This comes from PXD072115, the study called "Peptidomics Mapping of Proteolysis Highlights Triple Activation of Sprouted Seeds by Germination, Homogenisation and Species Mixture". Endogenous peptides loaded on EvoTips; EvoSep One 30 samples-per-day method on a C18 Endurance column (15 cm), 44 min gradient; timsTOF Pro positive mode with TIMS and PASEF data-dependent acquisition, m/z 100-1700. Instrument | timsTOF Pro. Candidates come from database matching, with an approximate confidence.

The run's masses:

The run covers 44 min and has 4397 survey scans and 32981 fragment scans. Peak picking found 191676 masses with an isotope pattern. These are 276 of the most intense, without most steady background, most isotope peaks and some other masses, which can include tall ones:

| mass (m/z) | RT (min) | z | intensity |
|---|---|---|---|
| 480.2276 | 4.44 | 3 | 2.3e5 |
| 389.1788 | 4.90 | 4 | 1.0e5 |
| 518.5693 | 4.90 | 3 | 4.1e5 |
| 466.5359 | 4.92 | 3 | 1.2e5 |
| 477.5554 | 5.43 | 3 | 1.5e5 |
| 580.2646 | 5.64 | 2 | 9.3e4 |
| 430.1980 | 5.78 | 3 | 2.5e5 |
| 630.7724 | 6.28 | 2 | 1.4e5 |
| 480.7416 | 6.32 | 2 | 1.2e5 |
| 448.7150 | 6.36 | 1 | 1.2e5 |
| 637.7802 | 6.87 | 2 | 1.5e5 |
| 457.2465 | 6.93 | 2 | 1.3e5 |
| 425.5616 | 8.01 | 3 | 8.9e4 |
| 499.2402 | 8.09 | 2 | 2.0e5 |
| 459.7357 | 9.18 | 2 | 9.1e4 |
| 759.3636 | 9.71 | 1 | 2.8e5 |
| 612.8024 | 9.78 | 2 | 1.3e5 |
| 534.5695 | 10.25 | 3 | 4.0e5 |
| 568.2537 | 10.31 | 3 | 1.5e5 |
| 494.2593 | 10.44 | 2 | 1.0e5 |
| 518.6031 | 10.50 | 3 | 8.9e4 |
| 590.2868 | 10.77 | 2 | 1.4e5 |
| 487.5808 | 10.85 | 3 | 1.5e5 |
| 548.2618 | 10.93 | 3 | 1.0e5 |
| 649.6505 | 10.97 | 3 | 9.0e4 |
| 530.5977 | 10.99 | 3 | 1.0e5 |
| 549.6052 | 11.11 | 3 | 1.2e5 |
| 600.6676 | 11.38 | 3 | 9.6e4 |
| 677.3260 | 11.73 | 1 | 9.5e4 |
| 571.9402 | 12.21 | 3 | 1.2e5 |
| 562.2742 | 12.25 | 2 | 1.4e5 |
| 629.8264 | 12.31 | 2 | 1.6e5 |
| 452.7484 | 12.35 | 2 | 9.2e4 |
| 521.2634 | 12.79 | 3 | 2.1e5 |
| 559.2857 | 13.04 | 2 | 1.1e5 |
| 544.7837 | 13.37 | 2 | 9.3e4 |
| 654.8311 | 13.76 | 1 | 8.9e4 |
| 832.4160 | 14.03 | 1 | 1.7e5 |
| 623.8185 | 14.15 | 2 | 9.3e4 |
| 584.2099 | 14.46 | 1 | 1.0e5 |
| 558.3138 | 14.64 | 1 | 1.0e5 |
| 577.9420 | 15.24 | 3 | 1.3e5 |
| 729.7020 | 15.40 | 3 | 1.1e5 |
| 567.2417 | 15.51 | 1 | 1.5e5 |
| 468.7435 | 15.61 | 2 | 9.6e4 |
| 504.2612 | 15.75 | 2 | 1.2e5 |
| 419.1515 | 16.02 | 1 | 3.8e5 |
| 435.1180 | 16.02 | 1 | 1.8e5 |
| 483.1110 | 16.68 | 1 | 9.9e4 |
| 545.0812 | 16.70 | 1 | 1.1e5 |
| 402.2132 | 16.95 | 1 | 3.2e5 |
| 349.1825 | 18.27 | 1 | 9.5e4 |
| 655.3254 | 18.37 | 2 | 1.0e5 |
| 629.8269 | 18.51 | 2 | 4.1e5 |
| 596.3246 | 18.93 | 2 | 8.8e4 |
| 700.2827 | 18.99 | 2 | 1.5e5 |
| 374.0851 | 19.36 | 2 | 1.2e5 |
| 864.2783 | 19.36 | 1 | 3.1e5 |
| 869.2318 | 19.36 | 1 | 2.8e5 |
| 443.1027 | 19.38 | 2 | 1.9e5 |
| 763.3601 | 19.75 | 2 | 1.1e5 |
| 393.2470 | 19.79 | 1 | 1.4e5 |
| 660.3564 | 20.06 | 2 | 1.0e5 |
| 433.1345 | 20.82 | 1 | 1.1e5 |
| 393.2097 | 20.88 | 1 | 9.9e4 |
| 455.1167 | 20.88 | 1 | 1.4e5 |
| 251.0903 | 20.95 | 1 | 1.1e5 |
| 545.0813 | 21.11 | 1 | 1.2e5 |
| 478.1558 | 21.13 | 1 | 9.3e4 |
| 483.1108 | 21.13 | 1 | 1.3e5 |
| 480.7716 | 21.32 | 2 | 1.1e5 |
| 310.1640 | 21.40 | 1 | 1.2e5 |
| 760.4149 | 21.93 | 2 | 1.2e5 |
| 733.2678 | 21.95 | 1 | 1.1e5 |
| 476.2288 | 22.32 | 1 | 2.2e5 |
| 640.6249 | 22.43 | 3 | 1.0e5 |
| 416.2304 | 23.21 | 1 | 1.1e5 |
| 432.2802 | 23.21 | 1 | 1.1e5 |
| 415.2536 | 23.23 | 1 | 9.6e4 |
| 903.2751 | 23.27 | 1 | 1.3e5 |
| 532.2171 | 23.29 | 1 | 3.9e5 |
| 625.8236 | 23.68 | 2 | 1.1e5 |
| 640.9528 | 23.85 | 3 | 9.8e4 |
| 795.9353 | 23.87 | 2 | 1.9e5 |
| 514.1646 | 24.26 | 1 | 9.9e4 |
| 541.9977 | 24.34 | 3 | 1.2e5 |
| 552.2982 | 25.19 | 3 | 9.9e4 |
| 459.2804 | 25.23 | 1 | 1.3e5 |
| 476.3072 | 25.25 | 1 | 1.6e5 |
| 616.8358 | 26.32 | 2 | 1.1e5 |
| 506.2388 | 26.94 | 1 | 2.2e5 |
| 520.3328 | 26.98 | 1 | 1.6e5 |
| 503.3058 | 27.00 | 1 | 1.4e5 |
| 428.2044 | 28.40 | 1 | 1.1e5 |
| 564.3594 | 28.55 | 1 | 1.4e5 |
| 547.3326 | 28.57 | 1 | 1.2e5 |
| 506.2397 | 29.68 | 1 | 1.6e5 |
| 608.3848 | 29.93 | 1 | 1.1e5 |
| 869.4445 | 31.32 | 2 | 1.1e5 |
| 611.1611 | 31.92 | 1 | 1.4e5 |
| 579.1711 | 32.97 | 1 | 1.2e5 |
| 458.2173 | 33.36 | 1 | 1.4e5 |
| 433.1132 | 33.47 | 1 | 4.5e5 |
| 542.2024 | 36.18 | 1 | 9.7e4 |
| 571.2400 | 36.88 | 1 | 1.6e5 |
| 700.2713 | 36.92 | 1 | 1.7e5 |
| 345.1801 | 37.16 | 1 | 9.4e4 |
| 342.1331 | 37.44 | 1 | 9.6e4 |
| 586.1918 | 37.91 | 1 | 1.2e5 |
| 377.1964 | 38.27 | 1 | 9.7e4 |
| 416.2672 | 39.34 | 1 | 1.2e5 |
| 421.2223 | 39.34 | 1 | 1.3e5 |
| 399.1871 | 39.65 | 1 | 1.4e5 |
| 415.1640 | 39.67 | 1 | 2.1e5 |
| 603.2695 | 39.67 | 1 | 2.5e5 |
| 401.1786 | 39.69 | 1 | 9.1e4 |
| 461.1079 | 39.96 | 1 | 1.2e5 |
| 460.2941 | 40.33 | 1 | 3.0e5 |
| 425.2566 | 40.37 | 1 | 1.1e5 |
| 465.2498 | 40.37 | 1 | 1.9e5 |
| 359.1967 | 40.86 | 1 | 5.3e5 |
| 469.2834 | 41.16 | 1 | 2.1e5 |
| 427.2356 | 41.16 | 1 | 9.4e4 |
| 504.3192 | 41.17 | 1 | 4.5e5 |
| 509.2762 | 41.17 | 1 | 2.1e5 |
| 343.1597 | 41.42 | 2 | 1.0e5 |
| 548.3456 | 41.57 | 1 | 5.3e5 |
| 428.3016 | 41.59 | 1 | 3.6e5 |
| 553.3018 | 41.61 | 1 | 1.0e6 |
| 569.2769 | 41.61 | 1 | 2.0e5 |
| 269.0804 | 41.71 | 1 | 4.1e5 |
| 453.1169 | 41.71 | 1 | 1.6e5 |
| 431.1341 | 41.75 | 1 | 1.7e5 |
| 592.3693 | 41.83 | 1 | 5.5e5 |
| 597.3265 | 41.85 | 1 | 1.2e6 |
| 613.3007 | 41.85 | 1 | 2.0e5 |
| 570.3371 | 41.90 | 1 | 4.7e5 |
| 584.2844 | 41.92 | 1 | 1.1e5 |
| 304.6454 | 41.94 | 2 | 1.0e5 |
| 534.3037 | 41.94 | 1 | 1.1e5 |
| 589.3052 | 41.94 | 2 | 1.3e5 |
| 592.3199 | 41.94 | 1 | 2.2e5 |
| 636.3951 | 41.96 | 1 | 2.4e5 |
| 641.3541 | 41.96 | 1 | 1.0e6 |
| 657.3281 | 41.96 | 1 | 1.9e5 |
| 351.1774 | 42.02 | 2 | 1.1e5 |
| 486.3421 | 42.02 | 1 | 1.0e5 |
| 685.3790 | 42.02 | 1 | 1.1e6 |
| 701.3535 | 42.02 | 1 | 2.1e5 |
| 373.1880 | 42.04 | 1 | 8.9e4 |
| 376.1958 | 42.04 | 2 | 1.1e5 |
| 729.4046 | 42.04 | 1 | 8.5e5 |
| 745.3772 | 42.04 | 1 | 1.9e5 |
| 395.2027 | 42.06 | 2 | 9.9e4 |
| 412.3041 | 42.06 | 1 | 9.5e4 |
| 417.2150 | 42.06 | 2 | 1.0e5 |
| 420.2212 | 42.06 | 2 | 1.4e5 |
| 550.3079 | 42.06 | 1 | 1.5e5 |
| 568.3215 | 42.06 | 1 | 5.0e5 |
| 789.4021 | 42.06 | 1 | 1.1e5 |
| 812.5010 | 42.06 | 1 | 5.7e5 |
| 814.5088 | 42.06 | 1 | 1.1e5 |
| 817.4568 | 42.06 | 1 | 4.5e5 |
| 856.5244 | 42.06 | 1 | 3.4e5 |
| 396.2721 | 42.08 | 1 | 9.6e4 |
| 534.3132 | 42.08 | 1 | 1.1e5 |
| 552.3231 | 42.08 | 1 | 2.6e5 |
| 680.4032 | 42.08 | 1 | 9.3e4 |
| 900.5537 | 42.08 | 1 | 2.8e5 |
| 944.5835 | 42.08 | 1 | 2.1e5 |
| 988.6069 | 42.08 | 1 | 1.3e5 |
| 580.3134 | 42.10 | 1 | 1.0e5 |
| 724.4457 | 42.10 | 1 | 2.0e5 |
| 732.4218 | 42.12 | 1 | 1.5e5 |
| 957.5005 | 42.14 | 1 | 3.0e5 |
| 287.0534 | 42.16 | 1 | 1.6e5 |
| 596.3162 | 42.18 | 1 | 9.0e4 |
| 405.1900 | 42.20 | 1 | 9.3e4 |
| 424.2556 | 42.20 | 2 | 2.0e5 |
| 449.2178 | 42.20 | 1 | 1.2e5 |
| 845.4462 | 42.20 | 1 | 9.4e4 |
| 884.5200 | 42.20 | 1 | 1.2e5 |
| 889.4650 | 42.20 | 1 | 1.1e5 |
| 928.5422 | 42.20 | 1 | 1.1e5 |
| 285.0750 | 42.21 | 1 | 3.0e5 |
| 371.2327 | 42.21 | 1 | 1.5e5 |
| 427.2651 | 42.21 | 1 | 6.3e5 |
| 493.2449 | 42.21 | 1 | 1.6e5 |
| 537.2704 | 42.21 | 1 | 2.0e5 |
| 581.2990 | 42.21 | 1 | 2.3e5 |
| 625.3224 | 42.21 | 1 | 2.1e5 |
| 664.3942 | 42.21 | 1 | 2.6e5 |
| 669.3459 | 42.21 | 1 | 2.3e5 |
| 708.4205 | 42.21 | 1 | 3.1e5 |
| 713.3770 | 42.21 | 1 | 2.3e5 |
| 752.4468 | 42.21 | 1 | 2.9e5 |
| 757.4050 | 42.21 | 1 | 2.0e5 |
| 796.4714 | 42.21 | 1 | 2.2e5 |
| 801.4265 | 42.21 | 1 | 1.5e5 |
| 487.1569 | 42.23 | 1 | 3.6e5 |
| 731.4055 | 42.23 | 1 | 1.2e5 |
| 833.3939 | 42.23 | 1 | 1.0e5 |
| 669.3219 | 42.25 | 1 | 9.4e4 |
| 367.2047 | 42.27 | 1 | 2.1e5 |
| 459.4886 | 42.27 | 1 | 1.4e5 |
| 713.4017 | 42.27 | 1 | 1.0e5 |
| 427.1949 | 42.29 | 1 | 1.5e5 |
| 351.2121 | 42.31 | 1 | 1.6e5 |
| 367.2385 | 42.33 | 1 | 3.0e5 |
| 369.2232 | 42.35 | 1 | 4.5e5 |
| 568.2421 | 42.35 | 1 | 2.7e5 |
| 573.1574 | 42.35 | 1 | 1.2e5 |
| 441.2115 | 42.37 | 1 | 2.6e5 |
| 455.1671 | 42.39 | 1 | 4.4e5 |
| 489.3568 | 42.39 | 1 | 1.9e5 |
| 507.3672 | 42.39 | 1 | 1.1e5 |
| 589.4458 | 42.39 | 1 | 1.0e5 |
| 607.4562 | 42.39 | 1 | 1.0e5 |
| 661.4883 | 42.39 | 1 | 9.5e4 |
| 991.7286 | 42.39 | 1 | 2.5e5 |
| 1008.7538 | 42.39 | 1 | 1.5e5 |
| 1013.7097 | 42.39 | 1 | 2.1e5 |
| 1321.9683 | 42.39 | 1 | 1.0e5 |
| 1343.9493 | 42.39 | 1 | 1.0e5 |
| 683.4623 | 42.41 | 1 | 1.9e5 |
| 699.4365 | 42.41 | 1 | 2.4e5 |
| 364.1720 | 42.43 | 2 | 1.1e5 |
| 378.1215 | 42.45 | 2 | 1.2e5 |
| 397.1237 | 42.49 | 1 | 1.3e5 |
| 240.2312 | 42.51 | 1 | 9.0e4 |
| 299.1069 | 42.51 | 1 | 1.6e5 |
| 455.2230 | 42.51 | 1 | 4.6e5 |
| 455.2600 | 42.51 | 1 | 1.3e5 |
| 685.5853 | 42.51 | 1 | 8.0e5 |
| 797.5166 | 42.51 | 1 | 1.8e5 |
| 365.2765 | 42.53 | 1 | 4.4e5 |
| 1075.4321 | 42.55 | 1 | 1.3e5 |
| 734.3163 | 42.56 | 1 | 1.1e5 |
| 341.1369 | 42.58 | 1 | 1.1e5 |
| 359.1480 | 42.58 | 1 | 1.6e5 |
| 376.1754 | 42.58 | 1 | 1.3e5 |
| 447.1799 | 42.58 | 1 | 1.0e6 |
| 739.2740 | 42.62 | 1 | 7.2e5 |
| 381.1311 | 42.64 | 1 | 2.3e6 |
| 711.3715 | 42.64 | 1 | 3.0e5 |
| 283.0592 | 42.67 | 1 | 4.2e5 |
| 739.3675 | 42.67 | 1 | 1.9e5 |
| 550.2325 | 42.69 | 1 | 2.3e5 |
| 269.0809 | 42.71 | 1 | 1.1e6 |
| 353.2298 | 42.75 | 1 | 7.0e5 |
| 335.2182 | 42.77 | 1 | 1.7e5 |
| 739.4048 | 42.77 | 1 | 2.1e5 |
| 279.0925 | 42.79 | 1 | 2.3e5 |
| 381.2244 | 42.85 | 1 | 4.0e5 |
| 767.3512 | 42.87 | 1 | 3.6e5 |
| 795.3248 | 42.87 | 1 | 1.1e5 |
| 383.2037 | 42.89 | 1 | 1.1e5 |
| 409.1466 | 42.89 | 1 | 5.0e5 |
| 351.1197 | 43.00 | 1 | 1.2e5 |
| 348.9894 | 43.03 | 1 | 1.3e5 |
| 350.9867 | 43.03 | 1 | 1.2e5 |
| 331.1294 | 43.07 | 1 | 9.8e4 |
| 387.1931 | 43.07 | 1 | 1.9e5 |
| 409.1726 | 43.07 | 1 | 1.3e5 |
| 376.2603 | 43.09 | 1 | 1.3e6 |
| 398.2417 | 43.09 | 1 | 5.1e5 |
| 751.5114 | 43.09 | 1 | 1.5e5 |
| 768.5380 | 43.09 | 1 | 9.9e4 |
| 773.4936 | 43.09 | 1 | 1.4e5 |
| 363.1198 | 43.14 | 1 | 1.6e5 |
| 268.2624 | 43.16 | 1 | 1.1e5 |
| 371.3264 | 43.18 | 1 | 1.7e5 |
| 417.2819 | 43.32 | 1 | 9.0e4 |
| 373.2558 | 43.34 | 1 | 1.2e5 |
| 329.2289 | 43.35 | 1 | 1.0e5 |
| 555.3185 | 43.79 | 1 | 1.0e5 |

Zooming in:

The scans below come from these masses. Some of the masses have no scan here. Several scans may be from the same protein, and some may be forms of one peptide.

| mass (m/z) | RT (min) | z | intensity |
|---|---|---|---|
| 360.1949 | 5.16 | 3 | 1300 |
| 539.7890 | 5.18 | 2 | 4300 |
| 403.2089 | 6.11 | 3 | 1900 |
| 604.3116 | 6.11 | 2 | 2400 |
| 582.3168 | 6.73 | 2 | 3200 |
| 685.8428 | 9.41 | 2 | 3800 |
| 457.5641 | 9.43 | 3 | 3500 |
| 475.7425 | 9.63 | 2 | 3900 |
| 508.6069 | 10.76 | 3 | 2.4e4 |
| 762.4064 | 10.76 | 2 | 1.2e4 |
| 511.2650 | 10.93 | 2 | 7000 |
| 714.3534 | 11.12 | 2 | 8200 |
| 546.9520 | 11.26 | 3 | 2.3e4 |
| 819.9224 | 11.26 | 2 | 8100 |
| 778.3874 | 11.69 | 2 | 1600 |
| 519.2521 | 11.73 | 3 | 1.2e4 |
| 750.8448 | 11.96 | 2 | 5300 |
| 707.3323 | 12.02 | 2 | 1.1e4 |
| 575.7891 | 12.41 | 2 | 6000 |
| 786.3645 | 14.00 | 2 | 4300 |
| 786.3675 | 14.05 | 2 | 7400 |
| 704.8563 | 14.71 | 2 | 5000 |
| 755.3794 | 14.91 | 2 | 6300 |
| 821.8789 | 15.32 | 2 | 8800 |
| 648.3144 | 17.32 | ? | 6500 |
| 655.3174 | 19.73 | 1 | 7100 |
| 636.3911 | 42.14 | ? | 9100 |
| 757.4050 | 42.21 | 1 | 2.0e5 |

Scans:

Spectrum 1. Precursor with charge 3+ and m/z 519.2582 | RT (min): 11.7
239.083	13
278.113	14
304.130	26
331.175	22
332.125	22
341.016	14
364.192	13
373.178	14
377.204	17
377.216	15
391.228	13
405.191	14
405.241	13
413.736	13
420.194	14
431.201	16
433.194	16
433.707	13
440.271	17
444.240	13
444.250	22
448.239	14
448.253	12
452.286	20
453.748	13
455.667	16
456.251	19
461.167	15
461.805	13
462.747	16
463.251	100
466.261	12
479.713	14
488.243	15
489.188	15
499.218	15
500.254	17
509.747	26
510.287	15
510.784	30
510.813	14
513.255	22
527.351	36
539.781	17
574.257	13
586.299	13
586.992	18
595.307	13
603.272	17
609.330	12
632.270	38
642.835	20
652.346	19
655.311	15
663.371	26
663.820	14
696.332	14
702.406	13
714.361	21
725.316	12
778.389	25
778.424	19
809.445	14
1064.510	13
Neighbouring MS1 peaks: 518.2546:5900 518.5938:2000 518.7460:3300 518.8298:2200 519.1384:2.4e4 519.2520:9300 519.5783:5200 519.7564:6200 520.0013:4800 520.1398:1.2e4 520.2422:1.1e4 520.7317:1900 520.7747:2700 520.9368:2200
Assigned peaks: 463.251 -> y5+ | 663.371 -> y7+ +TV | 778.389 -> y8+ +D | 453.748 -> y9++ +K | 539.781 -> y11++ +AT | 714.361 -> y14++ +GYE | 595.307 -> y12-H2O++ | 332.125 -> b3-NH3+ | 461.167 -> b4-NH3+ | 632.270 -> b6-H2O+ | 696.332 -> b14-H2O++ | 513.255 -> p-H2O+++
Interpretation: QGYEATKDTVSSAAK (fairly confident)

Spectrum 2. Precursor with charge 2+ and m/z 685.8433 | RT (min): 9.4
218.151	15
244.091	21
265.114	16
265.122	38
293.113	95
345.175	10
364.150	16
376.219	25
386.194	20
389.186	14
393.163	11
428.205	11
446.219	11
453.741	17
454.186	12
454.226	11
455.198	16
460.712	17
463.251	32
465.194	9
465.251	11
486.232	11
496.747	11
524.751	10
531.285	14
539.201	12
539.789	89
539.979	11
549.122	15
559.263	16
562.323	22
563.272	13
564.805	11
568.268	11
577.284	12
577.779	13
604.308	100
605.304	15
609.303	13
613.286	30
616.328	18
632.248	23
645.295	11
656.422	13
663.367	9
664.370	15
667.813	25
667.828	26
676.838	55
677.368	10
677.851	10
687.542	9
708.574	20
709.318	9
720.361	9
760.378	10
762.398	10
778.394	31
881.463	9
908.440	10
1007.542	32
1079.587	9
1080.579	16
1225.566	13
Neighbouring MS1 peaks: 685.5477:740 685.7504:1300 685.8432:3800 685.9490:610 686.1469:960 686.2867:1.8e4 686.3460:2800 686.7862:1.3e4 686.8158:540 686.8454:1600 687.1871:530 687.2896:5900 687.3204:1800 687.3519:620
Relative to scan 1, the neutral mass is about 185.08 Da lighter. Recurring here: scan 1's y5+, y7+, y8+, y9++ and y11++.
Assigned peaks: 218.151 -> y2+ +AK | 376.219 -> y4+ +SA | 463.251 -> y5+ +S | 562.323 -> y6+ +V | 663.367 -> y7+ +T | 778.394 -> y8+ +D | 453.741 -> y9++ +K | 1007.542 -> y10+ +T | 539.789 -> y11++ +A | 604.308 -> y12++ +E | 293.113 -> b2+ +YE | 364.150 -> b3+ +A | 465.194 -> b4+ +T | 908.440 -> b8+ | 446.219 -> y5-NH3+ | 760.378 -> y8-H2O+ | 531.285 -> y11-NH3++ | 568.268 -> b11-H2O++ | 265.122 -> a2+ | 676.838 -> p-H2O++ | 345.175 -> internal TKD
Interpretation: YEATKDTVSSAAK (confident)

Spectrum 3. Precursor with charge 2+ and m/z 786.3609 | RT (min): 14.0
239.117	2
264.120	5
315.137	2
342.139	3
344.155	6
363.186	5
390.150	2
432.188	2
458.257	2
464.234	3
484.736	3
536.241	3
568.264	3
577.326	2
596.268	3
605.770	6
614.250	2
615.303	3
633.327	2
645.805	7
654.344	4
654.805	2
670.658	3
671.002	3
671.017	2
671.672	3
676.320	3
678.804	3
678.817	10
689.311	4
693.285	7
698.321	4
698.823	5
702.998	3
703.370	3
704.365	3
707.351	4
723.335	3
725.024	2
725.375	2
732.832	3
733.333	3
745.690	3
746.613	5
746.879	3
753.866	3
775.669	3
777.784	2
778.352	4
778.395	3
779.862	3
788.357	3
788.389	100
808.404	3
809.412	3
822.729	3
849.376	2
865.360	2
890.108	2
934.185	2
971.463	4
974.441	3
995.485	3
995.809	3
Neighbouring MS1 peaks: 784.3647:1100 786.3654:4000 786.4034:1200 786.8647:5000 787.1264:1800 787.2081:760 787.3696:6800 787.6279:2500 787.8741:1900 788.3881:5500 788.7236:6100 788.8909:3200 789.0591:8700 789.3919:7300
Assigned peaks: 264.120 -> y3+ +SSA | 363.186 -> y4+ +V | 464.234 -> y5+ +T | 707.351 -> y7+ +KD | 808.404 -> y8+ +T | 678.817 -> y13++ | 344.155 -> b3+ +SQQ | 693.285 -> b6+ +GYE | 865.360 -> b8+ +AT | 654.805 -> b12++ | 698.321 -> b13++ +S | 596.268 -> b11-H2O++ | 645.805 -> b12-H2O++ | 689.311 -> b13-H2O++ | 732.832 -> b14-H2O++ | 698.823 -> b13++ iso1 | 733.333 -> b14-H2O++ iso1
Interpretation: SQQGYEATKDTVSSA (confident)

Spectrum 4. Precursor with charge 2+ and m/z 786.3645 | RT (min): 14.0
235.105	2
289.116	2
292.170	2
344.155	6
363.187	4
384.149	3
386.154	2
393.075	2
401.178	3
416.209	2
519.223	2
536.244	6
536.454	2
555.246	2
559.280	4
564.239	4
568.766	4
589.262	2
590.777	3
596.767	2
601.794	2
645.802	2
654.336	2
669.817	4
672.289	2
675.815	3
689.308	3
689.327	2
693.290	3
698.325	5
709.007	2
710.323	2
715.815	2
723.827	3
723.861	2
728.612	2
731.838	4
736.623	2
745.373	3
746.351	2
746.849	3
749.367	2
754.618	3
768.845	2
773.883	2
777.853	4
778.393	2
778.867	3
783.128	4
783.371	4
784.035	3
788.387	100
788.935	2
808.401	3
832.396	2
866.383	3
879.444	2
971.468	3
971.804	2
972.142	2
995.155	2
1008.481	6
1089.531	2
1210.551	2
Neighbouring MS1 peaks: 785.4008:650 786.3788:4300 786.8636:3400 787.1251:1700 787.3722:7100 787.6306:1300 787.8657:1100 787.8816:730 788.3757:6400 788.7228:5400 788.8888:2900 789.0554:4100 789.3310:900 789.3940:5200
The same precursor as scan 3 and at about the same time. Shared peaks include scan 3's b3+, b6+, b13++, y4+ and y8+.
Assigned peaks: 363.187 -> y4+ | 808.401 -> y8+ | 879.444 -> y9+ +A | 1008.481 -> y10+ +E | 344.155 -> b3+ +SQQ | 401.178 -> b4+ +G | 564.239 -> b5+ +Y | 693.290 -> b6+ +E | 698.325 -> b13++ | 1210.551 -> y12-H2O+ | 669.817 -> y13-H2O++ | 384.149 -> b4-NH3+ | 596.767 -> b11-NH3++ | 645.802 -> b12-H2O++ | 689.327 -> b13-H2O++ | 536.244 -> a5+ | 777.853 -> p-NH3++
Interpretation: SQQGYEATKDTVSSA (confident)

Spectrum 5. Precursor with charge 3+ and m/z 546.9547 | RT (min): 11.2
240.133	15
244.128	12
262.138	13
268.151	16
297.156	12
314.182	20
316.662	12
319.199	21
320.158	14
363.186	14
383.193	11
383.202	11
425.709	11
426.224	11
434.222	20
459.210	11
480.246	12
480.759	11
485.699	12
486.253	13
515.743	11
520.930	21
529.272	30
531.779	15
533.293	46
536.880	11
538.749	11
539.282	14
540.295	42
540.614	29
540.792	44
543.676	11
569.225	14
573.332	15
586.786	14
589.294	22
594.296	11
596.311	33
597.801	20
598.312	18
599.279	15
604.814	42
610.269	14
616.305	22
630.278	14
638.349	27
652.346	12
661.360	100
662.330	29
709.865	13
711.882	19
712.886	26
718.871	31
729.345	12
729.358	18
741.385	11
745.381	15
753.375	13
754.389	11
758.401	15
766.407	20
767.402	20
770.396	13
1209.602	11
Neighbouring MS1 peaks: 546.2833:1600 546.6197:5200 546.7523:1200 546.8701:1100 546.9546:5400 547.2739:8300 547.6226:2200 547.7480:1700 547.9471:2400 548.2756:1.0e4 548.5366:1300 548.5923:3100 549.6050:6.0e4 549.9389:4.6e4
Assigned peaks: 319.199 -> y3+ +ATK | 638.349 -> y6+ +GYV | 766.407 -> y7+ +Q | 540.295 -> y10++ +KGQ | 604.814 -> y11++ +E | 661.360 -> y12++ +I | 711.882 -> y13++ +T | 529.272 -> b10++ | 531.779 -> y10-NH3++ | 596.311 -> y11-NH3++ | 652.346 -> y12-H2O++ | 540.614 -> p-H2O+++ | 314.182 -> internal KGQ | 320.158 -> internal GYV | 540.792 -> y10++ iso1
Interpretation: NTTIEKGQQGYVATK with an M+1 precursor (confident)

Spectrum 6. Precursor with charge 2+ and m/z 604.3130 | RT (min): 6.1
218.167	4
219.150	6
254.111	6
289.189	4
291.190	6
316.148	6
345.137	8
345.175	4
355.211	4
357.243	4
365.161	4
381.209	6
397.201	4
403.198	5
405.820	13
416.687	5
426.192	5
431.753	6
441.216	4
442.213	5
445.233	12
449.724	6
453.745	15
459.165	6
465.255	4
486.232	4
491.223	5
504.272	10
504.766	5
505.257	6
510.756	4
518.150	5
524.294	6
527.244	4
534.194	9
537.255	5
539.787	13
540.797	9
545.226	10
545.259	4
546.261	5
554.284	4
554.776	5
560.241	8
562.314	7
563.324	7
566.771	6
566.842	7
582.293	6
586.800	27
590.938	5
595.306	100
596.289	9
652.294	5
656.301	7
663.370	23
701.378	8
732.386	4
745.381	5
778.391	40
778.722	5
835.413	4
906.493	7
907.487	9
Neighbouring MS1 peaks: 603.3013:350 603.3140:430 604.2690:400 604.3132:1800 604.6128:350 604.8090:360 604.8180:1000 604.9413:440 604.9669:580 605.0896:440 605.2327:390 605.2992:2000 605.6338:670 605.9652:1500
Relative to scan 2, the neutral mass is about 163.06 Da lighter. The peaks in common include that scan's y6+, y7+, y8+, y9++ and y11++. Shifted by that mass: that scan's b8+ to 745.381 (b7+ here).
Assigned peaks: 289.189 -> y3+ +AAK | 562.314 -> y6+ +VSS | 663.370 -> y7+ +T | 778.391 -> y8+ +D | 906.493 -> y9+ +K | 453.745 -> y9++ | 504.272 -> y10++ +T | 539.787 -> y11++ +A | 545.259 -> b5+ | 745.381 -> b7+ +TV | 445.233 -> y5-H2O+ | 527.244 -> b5-H2O+ | 595.306 -> p-H2O++ | 345.175 -> internal TKD
Interpretation: EATKDTVSSAAK (confident)

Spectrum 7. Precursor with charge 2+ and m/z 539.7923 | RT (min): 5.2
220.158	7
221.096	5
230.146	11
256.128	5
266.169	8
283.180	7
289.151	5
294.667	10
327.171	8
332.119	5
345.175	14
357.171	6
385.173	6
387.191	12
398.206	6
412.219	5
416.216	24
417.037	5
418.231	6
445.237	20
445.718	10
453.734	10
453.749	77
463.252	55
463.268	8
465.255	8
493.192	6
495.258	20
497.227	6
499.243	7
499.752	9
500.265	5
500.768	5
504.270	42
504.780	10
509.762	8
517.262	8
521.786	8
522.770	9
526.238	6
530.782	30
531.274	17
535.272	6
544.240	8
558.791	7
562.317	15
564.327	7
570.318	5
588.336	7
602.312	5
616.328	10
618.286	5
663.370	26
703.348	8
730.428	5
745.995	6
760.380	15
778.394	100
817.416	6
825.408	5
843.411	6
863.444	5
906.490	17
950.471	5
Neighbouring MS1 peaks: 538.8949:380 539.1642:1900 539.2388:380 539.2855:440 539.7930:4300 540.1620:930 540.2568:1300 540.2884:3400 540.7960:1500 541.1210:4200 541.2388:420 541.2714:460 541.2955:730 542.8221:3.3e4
Relative to scan 6, this peptide measures about 129.04 Da lighter. Recurring here: scan 6's y6+, y7+, y8+, y9+, y9++ and y10++. Moved by the same mass: that scan's b5+ to 416.216 (b4+ here), b7+ to 616.328 (b6+ here).
Assigned peaks: 463.252 -> y5+ | 562.317 -> y6+ +V | 663.370 -> y7+ +T | 778.394 -> y8+ +D | 906.490 -> y9+ +K | 453.749 -> y9++ | 504.270 -> y10++ +T | 416.216 -> b4+ | 517.262 -> b5+ +T | 616.328 -> b6+ +V | 445.237 -> y5-H2O+ | 760.380 -> y8-H2O+ | 495.258 -> y10-H2O++ | 283.180 -> b3-H2O+ | 398.206 -> b4-H2O+ | 499.243 -> b5-H2O+ | 387.191 -> b8-NH3++ | 843.411 -> b9-H2O+ | 588.336 -> a6+ | 530.782 -> p-H2O++ | 531.274 -> p-NH3++ | 345.175 -> internal TKD
Interpretation: ATKDTVSSAAK (confident)

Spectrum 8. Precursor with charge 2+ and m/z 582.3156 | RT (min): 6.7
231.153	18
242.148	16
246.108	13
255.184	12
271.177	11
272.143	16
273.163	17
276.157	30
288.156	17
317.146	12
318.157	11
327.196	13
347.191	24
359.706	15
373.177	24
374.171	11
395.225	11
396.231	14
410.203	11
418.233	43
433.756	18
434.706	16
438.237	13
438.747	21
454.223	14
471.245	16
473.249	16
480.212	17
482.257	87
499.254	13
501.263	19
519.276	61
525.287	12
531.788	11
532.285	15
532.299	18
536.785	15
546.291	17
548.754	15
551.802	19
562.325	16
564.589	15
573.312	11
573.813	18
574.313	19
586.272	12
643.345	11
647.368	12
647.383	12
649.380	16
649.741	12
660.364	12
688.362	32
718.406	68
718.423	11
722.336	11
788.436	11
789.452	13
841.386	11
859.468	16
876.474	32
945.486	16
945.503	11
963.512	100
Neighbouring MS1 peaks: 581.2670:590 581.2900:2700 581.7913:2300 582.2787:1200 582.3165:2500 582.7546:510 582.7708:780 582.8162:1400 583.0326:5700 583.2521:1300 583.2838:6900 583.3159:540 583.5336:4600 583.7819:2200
Assigned peaks: 276.157 -> y2+ +EK | 347.191 -> y3+ +A | 418.233 -> y4+ +A | 519.276 -> y5+ +T | 647.368 -> y6+ +K | 718.406 -> y7+ +A | 359.706 -> y7++ | 789.452 -> y8+ +A | 395.225 -> y8++ | 876.474 -> y9+ +S | 438.747 -> y9++ | 963.512 -> y10+ +S | 482.257 -> y10++ | 531.788 -> y11++ +V | 288.156 -> b3+ +TVS | 501.263 -> y5-H2O+ | 945.503 -> y10-H2O+ | 473.249 -> y10-H2O++ | 499.254 -> b6-H2O+ | 573.312 -> p-H2O++ | 246.108 -> internal SSA | 271.177 -> internal AAK | 317.146 -> internal SSAA
Interpretation: TVSSAAKTAAEK (confident)

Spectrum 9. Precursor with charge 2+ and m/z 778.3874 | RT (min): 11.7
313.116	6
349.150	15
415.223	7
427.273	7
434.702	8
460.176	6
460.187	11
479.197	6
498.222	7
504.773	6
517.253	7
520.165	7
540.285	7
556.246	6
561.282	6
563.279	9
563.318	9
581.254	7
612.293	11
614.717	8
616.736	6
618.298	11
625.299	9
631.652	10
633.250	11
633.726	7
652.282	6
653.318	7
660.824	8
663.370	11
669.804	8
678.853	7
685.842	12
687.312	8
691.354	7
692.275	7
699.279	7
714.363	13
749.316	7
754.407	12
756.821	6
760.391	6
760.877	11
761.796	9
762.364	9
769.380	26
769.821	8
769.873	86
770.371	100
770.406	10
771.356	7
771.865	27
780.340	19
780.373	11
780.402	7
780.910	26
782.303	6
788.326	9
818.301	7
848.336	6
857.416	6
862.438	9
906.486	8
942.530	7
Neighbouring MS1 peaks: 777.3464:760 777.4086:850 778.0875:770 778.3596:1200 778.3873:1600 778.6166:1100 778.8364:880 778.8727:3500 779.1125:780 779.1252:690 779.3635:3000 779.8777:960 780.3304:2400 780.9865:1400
Assigned peaks: 663.370 -> y7+ | 906.486 -> y9+ +KD | 685.842 -> y13++ | 714.363 -> y14++ +G | 349.150 -> b3+ +QGY | 669.804 -> b13++ | 760.391 -> y8-H2O+ | 460.187 -> b4-H2O+ | 633.250 -> b6-NH3+ | 625.299 -> b12-H2O++ | 769.380 -> p-H2O++ | 769.873 -> p-NH3++ | 770.371 -> p-NH3++ iso1
Interpretation: QGYEATKDTVSSAAK (leaning)

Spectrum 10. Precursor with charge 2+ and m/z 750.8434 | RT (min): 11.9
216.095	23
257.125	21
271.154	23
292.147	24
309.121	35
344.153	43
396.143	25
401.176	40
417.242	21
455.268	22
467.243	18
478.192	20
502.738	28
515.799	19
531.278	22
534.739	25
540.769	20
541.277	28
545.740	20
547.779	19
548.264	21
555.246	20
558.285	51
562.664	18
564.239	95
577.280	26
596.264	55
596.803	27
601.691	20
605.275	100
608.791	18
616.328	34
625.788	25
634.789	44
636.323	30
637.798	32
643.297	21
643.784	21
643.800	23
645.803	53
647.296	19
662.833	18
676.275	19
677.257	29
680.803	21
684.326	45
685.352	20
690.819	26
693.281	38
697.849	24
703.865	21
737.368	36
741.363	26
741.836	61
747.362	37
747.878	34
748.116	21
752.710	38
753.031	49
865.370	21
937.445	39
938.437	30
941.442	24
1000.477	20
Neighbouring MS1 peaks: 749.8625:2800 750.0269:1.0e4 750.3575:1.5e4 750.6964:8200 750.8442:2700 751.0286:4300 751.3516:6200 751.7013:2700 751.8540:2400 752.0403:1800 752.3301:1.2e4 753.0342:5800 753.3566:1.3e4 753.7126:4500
Relative to scan 3, this peptide measures about 71.04 Da lighter. Shared peaks include scan 3's b3+, b6+ and b8+. Moved by the same mass, divided by the ion's charge: scan 3's y4+ to 292.147 (y3+ here), y7+ to 636.323 (y6+ here), y8+ to 737.368 (y7+ here), y13++ to 643.297 (y12++ here).
Assigned peaks: 292.147 -> y3+ +VSS | 636.323 -> y6+ +KDT | 737.368 -> y7+ +T | 937.445 -> y9+ +EA | 643.297 -> y12++ +QGY | 216.095 -> b2+ +SQ | 344.153 -> b3+ +Q | 401.176 -> b4+ +G | 564.239 -> b5+ +Y | 693.281 -> b6+ +E | 865.370 -> b8+ +AT | 605.275 -> b11++ +KDT | 634.789 -> y12-NH3++ | 545.740 -> b10-H2O++ | 596.264 -> b11-H2O++ | 645.803 -> b12-H2O++ | 741.836 -> p-H2O++ | 478.192 -> internal QGYE | 643.800 -> y12++ iso1
Interpretation: SQQGYEATKDTVSS (confident)

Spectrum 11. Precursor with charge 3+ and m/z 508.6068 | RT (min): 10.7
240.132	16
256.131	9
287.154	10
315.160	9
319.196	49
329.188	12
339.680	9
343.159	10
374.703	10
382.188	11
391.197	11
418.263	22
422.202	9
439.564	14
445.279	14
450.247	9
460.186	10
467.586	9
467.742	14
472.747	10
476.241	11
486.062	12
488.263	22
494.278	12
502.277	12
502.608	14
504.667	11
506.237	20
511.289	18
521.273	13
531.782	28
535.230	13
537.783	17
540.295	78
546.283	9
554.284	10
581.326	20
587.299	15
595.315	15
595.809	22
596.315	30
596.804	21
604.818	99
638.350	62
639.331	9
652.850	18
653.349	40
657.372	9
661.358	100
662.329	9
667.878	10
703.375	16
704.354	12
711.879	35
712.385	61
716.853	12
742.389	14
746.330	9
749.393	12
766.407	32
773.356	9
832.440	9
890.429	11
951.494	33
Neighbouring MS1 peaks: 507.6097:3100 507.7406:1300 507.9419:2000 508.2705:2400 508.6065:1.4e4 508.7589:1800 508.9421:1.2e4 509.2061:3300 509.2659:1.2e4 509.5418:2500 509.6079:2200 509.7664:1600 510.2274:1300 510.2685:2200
Assigned peaks: 319.196 -> y3+ +ATK | 418.263 -> y4+ +V | 581.326 -> y5+ +Y | 638.350 -> y6+ +G | 766.407 -> y7+ +Q | 951.494 -> y9+ +GQ | 476.241 -> y9++ | 540.295 -> y10++ +K | 604.818 -> y11++ +E | 661.358 -> y12++ +I | 711.879 -> y13++ +T | 374.703 -> y7-H2O++ | 531.782 -> y10-NH3++ | 595.809 -> y11-H2O++ | 652.850 -> y12-NH3++ | 703.375 -> y13-NH3++ | 502.608 -> p-H2O+++ | 391.197 -> internal GYVA | 596.315 -> y11-H2O++ iso1
Interpretation: TTIEKGQQGYVATK (confident)

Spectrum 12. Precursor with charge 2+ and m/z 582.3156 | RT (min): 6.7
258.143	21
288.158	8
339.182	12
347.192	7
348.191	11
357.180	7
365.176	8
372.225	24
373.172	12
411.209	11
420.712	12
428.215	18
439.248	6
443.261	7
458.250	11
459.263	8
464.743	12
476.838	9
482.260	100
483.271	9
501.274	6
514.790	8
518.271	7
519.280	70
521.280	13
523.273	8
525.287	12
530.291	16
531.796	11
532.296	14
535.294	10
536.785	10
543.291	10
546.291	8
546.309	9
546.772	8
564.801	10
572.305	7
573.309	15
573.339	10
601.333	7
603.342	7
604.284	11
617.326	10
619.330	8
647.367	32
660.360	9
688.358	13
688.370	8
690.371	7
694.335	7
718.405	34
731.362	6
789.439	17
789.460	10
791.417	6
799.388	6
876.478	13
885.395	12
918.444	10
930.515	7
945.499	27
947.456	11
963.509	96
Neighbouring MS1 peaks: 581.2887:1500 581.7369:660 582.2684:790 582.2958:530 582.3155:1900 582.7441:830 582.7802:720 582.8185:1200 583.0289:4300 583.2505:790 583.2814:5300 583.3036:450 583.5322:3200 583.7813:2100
Same precursor as scan 8 and at about the same time. The peaks in common include scan 8's y5+, y6+, y7+, y8+, y9+, y10+, y10++ and y11++.
Assigned peaks: 347.192 -> y3+ +AEK | 519.280 -> y5+ +TA | 647.367 -> y6+ +K | 718.405 -> y7+ +A | 789.439 -> y8+ +A | 876.478 -> y9+ +S | 963.509 -> y10+ +S | 482.260 -> y10++ | 531.796 -> y11++ +V | 288.158 -> b3+ +TVS | 258.143 -> y2-H2O+ | 501.274 -> y5-H2O+ | 945.499 -> y10-H2O+ | 523.273 -> y11-NH3++ | 357.180 -> b4-H2O+ | 428.215 -> b5-H2O+ | 573.309 -> p-H2O++ | 372.225 -> internal AAKT | 373.172 -> internal TAAE | 532.296 -> y11++ iso1
Interpretation: TVSSAAKTAAEK (confident)

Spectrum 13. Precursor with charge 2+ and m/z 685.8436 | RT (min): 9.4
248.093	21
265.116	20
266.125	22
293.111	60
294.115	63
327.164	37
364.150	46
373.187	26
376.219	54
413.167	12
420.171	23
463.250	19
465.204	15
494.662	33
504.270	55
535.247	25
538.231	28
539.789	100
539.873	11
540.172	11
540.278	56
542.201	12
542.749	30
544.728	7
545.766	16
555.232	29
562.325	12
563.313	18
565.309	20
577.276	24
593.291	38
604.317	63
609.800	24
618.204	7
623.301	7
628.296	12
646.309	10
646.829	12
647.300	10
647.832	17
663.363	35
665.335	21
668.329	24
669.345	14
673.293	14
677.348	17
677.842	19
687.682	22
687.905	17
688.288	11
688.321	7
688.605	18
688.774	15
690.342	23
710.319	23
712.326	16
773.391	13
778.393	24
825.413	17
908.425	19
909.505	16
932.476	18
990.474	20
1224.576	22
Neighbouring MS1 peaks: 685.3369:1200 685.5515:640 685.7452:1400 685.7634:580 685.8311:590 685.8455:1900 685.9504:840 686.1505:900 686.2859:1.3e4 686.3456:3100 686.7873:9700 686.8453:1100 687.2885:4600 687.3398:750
The same precursor as scan 2 and at about the same time. Shared peaks include that scan's b8+, y4+, y5+, y6+, y7+, y8+, y11++ and y12++.
Assigned peaks: 376.219 -> y4+ | 463.250 -> y5+ +S | 562.325 -> y6+ +V | 663.363 -> y7+ +T | 778.393 -> y8+ +D | 504.270 -> y10++ +TK | 539.789 -> y11++ +A | 604.317 -> y12++ +E | 293.111 -> b2+ +YE | 364.150 -> b3+ +A | 465.204 -> b4+ +T | 593.291 -> b5+ +K | 908.425 -> b8+ +DTV | 577.276 -> b11++ +SSA | 1224.576 -> b12+ +A | 265.116 -> a2+
Interpretation: YEATKDTVSSAAK (confident)

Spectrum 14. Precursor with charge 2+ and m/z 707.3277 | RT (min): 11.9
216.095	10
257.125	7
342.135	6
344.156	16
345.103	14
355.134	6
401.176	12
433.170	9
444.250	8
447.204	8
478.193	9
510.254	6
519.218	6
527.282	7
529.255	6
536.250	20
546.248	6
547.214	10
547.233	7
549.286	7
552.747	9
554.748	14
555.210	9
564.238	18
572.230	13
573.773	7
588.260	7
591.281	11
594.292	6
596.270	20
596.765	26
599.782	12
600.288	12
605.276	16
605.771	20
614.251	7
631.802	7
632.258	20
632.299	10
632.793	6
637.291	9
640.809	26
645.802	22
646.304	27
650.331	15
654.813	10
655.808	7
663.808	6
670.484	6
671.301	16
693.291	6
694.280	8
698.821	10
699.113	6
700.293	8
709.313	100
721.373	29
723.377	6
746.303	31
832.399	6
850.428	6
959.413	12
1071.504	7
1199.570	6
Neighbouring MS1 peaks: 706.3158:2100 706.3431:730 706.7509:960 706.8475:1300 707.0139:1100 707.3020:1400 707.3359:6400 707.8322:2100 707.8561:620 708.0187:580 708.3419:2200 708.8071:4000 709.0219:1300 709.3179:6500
Against scan 10, the neutral mass is about 87.03 Da lighter. The peaks in common include scan 10's b2+, b3+, b4+, b5+, b6+ and b11++. Moved by the same mass, divided by the ion's charge: that scan's y6+ to 549.286 (y5+ here), y7+ to 650.331 (y6+ here), y9+ to 850.428 (y8+ here), y12++ to 599.782 (y11++ here).
Assigned peaks: 549.286 -> y5+ | 650.331 -> y6+ +T | 721.373 -> y7+ +A | 850.428 -> y8+ +E | 599.782 -> y11++ +QGY | 663.808 -> y12++ +Q | 216.095 -> b2+ +SQ | 344.156 -> b3+ +Q | 401.176 -> b4+ +G | 564.238 -> b5+ +Y | 693.291 -> b6+ +E | 554.748 -> b10++ | 605.276 -> b11++ +T | 654.813 -> b12++ +V | 832.399 -> y8-H2O+ | 591.281 -> y11-NH3++ | 547.214 -> b5-NH3+ | 746.303 -> b7-H2O+ | 596.270 -> b11-H2O++ | 596.765 -> b11-NH3++ | 645.802 -> b12-H2O++ | 646.304 -> b12-NH3++ | 698.821 -> p-NH3++ | 257.125 -> internal QQ | 478.193 -> internal QGYE | 600.288 -> y11++ iso1
Interpretation: SQQGYEATKDTVS (confident)

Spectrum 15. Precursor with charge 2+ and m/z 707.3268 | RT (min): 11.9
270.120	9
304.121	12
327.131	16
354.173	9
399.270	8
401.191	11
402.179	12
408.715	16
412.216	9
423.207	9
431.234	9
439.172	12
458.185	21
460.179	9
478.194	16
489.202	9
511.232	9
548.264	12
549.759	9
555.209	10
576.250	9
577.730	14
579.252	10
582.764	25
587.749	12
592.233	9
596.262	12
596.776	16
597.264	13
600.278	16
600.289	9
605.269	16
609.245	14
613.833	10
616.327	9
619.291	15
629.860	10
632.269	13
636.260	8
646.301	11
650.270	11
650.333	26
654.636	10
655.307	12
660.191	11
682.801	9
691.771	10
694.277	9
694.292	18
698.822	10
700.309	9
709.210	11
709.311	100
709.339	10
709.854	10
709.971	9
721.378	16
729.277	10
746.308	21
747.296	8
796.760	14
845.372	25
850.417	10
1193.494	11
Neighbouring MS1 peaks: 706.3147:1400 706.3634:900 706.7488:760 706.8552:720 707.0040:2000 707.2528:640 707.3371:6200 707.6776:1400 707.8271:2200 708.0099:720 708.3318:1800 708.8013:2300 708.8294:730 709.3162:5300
Same precursor as scan 14 and at about the same time. Shared peaks include that scan's b11++, y6+, y7+ and y8+.
Assigned peaks: 650.333 -> y6+ | 721.378 -> y7+ +A | 850.417 -> y8+ +E | 605.269 -> b11++ | 655.307 -> y12-NH3++ | 327.131 -> b3-NH3+ | 746.308 -> b7-H2O+ | 747.296 -> b7-NH3+ | 596.262 -> b11-H2O++ | 646.301 -> b12-NH3++ | 698.822 -> p-NH3++
Interpretation: SQQGYEATKDTVS (fairly confident)

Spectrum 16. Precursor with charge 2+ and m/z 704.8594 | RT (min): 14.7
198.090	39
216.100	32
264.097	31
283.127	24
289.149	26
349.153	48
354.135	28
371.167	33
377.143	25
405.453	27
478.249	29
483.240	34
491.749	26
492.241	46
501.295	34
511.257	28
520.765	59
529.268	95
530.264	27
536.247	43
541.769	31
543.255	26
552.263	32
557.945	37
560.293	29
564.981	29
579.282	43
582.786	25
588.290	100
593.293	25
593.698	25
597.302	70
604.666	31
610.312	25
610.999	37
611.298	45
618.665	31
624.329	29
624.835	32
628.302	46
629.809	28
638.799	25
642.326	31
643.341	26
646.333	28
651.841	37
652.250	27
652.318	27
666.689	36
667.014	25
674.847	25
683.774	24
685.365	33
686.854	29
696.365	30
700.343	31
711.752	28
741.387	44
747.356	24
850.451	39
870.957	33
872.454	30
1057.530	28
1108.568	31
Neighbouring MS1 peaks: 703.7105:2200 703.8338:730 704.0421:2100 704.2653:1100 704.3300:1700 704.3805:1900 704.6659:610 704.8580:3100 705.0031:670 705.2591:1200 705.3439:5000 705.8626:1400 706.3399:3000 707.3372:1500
Assigned peaks: nothing assigned
Interpretation: unassigned

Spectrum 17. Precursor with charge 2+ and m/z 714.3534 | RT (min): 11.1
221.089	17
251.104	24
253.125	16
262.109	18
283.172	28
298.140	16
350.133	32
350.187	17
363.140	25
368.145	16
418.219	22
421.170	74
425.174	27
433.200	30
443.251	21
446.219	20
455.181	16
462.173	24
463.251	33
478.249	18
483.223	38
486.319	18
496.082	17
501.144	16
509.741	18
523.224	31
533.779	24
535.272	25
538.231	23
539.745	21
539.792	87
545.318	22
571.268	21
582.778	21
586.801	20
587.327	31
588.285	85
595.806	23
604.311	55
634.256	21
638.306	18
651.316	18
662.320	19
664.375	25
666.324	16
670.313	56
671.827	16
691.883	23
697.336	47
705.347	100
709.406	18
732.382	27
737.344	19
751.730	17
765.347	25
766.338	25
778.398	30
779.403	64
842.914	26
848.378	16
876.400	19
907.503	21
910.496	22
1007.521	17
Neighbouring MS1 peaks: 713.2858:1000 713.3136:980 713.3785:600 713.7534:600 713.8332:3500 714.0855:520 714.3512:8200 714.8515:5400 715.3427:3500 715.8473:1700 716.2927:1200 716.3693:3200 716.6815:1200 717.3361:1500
Against scan 13, the neutral mass is about 57.02 Da heavier. Recurring here: scan 13's y5+, y8+, y11++ and y12++. Shifted by that mass: that scan's b2+ to 350.133 (b3+ here), b3+ to 421.170 (b4+ here).
Assigned peaks: 463.251 -> y5+ | 778.398 -> y8+ +DTV | 1007.521 -> y10+ +TK | 539.792 -> y11++ +A | 604.311 -> y12++ +E | 221.089 -> b2+ +GY | 350.133 -> b3+ +E | 421.170 -> b4+ +A | 765.347 -> b7+ +TKD | 446.219 -> y5-NH3+ | 595.806 -> y12-NH3++ | 848.378 -> b8-H2O+ | 737.344 -> a7+ | 705.347 -> p-H2O++
Interpretation: GYEATKDTVSSAAK (leaning)

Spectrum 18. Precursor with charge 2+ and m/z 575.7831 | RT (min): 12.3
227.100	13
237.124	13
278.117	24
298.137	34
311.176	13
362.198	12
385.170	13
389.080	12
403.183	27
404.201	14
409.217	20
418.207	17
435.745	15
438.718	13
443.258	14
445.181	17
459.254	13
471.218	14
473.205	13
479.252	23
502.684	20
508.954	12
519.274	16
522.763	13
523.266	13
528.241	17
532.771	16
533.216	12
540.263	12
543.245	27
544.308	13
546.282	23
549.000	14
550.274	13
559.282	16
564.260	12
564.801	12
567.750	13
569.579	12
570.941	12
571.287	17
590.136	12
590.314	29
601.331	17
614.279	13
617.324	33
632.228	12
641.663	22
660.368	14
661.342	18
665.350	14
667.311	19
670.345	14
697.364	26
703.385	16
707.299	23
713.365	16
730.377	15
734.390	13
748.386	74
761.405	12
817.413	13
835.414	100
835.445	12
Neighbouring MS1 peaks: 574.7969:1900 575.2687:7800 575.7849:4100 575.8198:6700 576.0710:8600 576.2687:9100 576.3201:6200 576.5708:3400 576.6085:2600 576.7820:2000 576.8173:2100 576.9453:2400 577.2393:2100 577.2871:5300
Assigned peaks: 519.274 -> y5+ | 590.314 -> y6+ +A | 661.342 -> y7+ +A | 748.386 -> y8+ +S | 835.414 -> y9+ +S | 418.207 -> y9++ | 403.183 -> b4+ | 730.377 -> y8-H2O+ | 817.413 -> y9-H2O+ | 298.137 -> b3-H2O+ | 385.170 -> b4-H2O+ | 543.245 -> b6-H2O+ | 614.279 -> b7-H2O+
Interpretation: DTVSSAAKTAAE (fairly confident)

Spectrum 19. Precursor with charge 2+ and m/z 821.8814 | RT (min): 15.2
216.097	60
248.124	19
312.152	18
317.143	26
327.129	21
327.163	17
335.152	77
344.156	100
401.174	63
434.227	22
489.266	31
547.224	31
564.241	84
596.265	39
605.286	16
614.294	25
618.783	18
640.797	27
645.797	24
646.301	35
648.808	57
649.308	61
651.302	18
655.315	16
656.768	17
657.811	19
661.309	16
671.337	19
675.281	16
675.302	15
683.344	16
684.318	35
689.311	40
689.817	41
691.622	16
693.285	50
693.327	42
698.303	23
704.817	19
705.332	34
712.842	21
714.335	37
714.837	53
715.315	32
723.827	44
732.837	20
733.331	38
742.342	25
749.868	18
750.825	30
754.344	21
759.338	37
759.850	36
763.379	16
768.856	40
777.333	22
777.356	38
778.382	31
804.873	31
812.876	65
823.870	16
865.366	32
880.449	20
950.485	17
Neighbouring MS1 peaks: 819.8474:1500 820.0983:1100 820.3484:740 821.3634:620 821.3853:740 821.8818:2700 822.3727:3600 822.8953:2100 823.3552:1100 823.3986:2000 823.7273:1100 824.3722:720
Relative to scan 4, the neutral mass is about 71.03 Da heavier. The peaks in common include scan 4's b3+, b4+, b5+ and b6+. Shifted by that mass: that scan's y4+ to 434.227 (y5+ here), y9+ to 950.485 (y10+ here).
Assigned peaks: 248.124 -> y3+ +SAA | 335.152 -> y4+ +S | 434.227 -> y5+ +V | 778.382 -> y8+ +KDT | 950.485 -> y10+ +AT | 714.335 -> y14++ | 216.097 -> b2+ +SQ | 344.156 -> b3+ +Q | 401.174 -> b4+ +G | 564.241 -> b5+ +Y | 693.285 -> b6+ +E | 865.366 -> b8+ +AT | 777.356 -> b15++ | 317.143 -> y4-H2O+ | 705.332 -> y14-H2O++ | 327.129 -> b3-NH3+ | 547.224 -> b5-NH3+ | 675.281 -> b6-H2O+ | 596.265 -> b11-H2O++ | 645.797 -> b12-H2O++ | 646.301 -> b12-NH3++ | 689.311 -> b13-H2O++ | 689.817 -> b13-NH3++ | 732.837 -> b14-H2O++ | 733.331 -> b14-NH3++ | 768.856 -> b15-NH3++ | 812.876 -> p-H2O++ | 714.837 -> y14++ iso1
Interpretation: SQQGYEATKDTVSSAA (confident)

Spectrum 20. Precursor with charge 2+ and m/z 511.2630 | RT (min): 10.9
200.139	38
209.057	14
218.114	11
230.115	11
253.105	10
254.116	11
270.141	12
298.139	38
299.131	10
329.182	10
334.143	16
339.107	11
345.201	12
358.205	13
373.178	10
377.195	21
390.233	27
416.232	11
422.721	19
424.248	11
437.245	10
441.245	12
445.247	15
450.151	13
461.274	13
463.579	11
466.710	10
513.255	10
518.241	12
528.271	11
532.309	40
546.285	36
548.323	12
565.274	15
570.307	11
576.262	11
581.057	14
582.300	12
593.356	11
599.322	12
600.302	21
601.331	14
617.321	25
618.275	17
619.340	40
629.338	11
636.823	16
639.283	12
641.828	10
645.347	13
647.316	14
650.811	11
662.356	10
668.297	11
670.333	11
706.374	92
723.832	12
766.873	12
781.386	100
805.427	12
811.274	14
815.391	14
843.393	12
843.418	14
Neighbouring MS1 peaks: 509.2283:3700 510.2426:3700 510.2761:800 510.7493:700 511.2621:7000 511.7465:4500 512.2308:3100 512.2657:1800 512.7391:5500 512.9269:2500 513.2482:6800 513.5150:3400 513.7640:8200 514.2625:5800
Relative to scan 18, the neutral mass is about 129.04 Da lighter. Shifted by that mass: scan 18's y5+ to 390.233 (y4+ here), y6+ to 461.274 (y5+ here), y7+ to 532.309 (y6+ here), y8+ to 619.340 (y7+ here), y9+ to 706.374 (y8+ here).
Assigned peaks: 390.233 -> y4+ | 461.274 -> y5+ +A | 532.309 -> y6+ +A | 619.340 -> y7+ +S | 706.374 -> y8+ +S | 805.427 -> y9+ +V | 601.331 -> y7-H2O+ | 298.139 -> b3-H2O+ | 843.418 -> b9-H2O+ | 230.115 -> internal SAA | 358.205 -> internal SAAK
Interpretation: DTVSSAAKTAA (confident)

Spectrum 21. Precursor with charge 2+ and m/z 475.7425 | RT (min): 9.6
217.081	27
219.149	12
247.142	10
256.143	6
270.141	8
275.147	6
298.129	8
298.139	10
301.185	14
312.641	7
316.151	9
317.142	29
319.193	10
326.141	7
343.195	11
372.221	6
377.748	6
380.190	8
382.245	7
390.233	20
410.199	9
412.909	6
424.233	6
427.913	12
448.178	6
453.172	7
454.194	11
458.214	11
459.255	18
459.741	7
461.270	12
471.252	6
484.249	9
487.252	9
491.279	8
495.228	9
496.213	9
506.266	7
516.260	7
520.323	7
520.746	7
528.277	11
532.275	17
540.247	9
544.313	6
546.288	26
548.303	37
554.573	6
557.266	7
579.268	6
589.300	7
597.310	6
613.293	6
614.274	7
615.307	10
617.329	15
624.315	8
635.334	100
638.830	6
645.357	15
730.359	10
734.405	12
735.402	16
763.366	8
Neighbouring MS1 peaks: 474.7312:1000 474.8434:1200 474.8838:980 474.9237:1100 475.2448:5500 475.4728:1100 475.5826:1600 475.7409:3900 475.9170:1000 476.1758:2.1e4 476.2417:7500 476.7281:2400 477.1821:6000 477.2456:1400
Compared with scan 20, this peptide measures about 71.04 Da lighter. Moved by the same mass: scan 20's y4+ to 319.193 (y3+ here), y5+ to 390.233 (y4+ here), y6+ to 461.270 (y5+ here), y7+ to 548.303 (y6+ here), y8+ to 635.334 (y7+ here).
Assigned peaks: 319.193 -> y3+ +KTA | 390.233 -> y4+ +A | 461.270 -> y5+ +A | 548.303 -> y6+ +S | 635.334 -> y7+ +S | 734.405 -> y8+ +V | 217.081 -> b2+ +DT | 316.151 -> b3+ +V | 301.185 -> y3-H2O+ | 372.221 -> y4-H2O+ | 617.329 -> y7-H2O+ | 298.139 -> b3-H2O+ | 614.274 -> b7-H2O+ | 317.142 -> internal SSAA
Interpretation: DTVSSAAKTA (confident)

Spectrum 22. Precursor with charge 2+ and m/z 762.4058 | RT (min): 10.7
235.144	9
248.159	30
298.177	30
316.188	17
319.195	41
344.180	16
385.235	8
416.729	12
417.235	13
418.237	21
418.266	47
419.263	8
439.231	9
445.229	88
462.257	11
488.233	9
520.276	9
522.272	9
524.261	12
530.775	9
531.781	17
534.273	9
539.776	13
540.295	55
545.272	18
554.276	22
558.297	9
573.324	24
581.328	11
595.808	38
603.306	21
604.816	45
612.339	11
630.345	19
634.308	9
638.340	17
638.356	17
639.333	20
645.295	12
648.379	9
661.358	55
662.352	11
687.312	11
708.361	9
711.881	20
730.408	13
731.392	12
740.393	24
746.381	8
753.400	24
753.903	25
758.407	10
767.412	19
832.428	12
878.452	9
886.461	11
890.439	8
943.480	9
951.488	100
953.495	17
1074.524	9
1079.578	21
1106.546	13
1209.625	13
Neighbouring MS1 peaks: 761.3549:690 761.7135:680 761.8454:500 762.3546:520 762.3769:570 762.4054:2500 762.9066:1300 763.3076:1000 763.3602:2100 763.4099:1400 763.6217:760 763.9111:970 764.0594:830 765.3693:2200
The same neutral mass as scan 11, in a different charge state and at about the same time. Shared peaks include scan 11's y4+, y5+, y6+, y9+, y10++, y11++, y12++ and y13++.
Assigned peaks: 248.159 -> y2+ +TK | 319.195 -> y3+ +A | 418.266 -> y4+ +V | 581.328 -> y5+ +Y | 638.356 -> y6+ +G | 951.488 -> y9+ +GQQ | 1079.578 -> y10+ +K | 540.295 -> y10++ | 604.816 -> y11++ +E | 661.358 -> y12++ +I | 711.881 -> y13++ +T | 316.188 -> b3+ +TTI | 445.229 -> b4+ +E | 573.324 -> b5+ +K | 630.345 -> b6+ +G | 758.407 -> b7+ +Q | 886.461 -> b8+ +Q | 943.480 -> b9+ +G | 1106.546 -> b10+ +Y | 603.306 -> b11++ +V | 531.781 -> y10-NH3++ | 595.808 -> y11-H2O++ | 298.177 -> b3-H2O+ | 612.339 -> b6-H2O+ | 740.393 -> b7-H2O+ | 417.235 -> a4+ | 730.408 -> a7+ | 753.400 -> p-H2O++ | 344.180 -> internal TIE | 753.903 -> p-H2O++ iso1
Interpretation: TTIEKGQQGYVATK (confident)

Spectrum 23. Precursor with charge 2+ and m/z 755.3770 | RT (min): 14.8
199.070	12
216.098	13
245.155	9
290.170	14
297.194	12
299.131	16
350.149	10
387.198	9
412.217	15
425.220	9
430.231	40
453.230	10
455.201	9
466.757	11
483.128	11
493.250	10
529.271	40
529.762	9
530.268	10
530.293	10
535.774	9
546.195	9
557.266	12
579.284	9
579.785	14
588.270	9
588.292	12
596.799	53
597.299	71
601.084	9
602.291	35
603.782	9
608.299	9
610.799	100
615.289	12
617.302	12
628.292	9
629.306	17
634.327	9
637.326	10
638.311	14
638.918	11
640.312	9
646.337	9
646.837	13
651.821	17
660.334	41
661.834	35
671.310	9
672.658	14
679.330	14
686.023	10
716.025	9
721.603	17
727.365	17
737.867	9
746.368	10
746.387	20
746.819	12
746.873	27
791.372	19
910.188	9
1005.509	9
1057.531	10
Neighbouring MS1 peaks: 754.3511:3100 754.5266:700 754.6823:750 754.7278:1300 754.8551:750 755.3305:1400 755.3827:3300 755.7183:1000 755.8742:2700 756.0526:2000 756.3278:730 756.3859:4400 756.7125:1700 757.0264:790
Assigned peaks: 290.170 -> y3+ +VAT | 453.230 -> y4+ +Y | 638.311 -> y6+ +QG | 216.098 -> b2+ +NT | 430.231 -> b4+ +TI | 1057.531 -> b10+ | 529.271 -> b10++ | 610.799 -> b11++ +Y | 660.334 -> b12++ +V | 199.070 -> b2-NH3+ | 299.131 -> b3-H2O+ | 412.217 -> b4-H2O+ | 727.365 -> b7-NH3+ | 602.291 -> b11-NH3++ | 651.821 -> b12-NH3++ | 746.368 -> p-H2O++ | 746.873 -> p-NH3++
Interpretation: NTTIEKGQQGYVAT (leaning)

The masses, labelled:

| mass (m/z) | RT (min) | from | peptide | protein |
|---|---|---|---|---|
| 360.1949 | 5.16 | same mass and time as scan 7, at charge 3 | ATKDTVSSAAK | Seed biotin-containing protein SBP65 (A0A1S2XET4) |
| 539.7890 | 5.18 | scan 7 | ATKDTVSSAAK | Seed biotin-containing protein SBP65 (A0A1S2XET4) |
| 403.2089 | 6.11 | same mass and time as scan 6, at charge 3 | EATKDTVSSAAK | Seed biotin-containing protein SBP65 (A0A1S2XET4) |
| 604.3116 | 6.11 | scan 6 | EATKDTVSSAAK | Seed biotin-containing protein SBP65 (A0A1S2XET4) |
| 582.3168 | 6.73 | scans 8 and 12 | TVSSAAKTAAEK | Seed biotin-containing protein SBP65 (A0A1S2XET4) |
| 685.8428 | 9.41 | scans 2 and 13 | YEATKDTVSSAAK | Seed biotin-containing protein SBP65 (A0A1S2XET4) |
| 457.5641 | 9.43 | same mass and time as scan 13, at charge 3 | YEATKDTVSSAAK | Seed biotin-containing protein SBP65 (A0A1S2XET4) |
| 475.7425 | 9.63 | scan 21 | DTVSSAAKTA | Seed biotin-containing protein SBP65 (A0A1S2XET4) |
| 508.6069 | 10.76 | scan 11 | TTIEKGQQGYVATK | Seed biotin-containing protein SBP65 (A0A1S2XET4) |
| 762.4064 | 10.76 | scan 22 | TTIEKGQQGYVATK | Seed biotin-containing protein SBP65 (A0A1S2XET4) |
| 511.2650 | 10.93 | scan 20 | DTVSSAAKTAA | Seed biotin-containing protein SBP65 (A0A1S2XET4) |
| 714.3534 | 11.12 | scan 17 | GYEATKDTVSSAAK (uncertain) | Seed biotin-containing protein SBP65 (A0A1S2XET4), if the peptide is right |
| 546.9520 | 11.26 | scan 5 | NTTIEKGQQGYVATK with an M+1 precursor | Seed biotin-containing protein SBP65 (A0A1S2XET4) |
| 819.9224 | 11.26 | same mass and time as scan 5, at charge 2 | NTTIEKGQQGYVATK with an M+1 precursor | Seed biotin-containing protein SBP65 (A0A1S2XET4) |
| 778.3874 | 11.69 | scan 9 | QGYEATKDTVSSAAK (uncertain) | Seed biotin-containing protein SBP65 (A0A1S2XET4), if the peptide is right |
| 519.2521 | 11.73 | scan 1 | QGYEATKDTVSSAAK | Seed biotin-containing protein SBP65 (A0A1S2XET4) |
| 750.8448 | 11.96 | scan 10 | SQQGYEATKDTVSS | Seed biotin-containing protein SBP65 (A0A1S2XET4) |
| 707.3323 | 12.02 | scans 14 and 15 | SQQGYEATKDTVS | Seed biotin-containing protein SBP65 (A0A1S2XET4) |
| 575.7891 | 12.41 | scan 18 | DTVSSAAKTAAE | Seed biotin-containing protein SBP65 (A0A1S2XET4) |
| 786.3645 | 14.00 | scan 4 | SQQGYEATKDTVSSA | Seed biotin-containing protein SBP65 (A0A1S2XET4) |
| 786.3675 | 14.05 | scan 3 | SQQGYEATKDTVSSA | Seed biotin-containing protein SBP65 (A0A1S2XET4) |
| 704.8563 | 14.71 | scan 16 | unlabelled | - |
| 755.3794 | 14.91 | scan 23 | NTTIEKGQQGYVAT (uncertain) | Seed biotin-containing protein SBP65 (A0A1S2XET4), if the peptide is right |
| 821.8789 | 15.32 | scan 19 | SQQGYEATKDTVSSAA | Seed biotin-containing protein SBP65 (A0A1S2XET4) |
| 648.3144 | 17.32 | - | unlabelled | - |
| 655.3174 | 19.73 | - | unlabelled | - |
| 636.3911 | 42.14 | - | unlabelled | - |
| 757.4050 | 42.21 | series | probably an ethoxylated polymer, one of a series 44.026 Da apart in neutral mass | - |

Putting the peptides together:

- Scans 1, 2, 3, 4, 5, 6, 7, 8, 10, 11, 12, 13, 14, 15, 18, 19, 20, 21 and 22: 14 peptides of Seed biotin-containing protein SBP65 (LOC101504303, A0A1S2XET4). These scans cover residues 289-310 and 316-330 of its 667 residues. Scans 9, 17 and 23 may belong here too.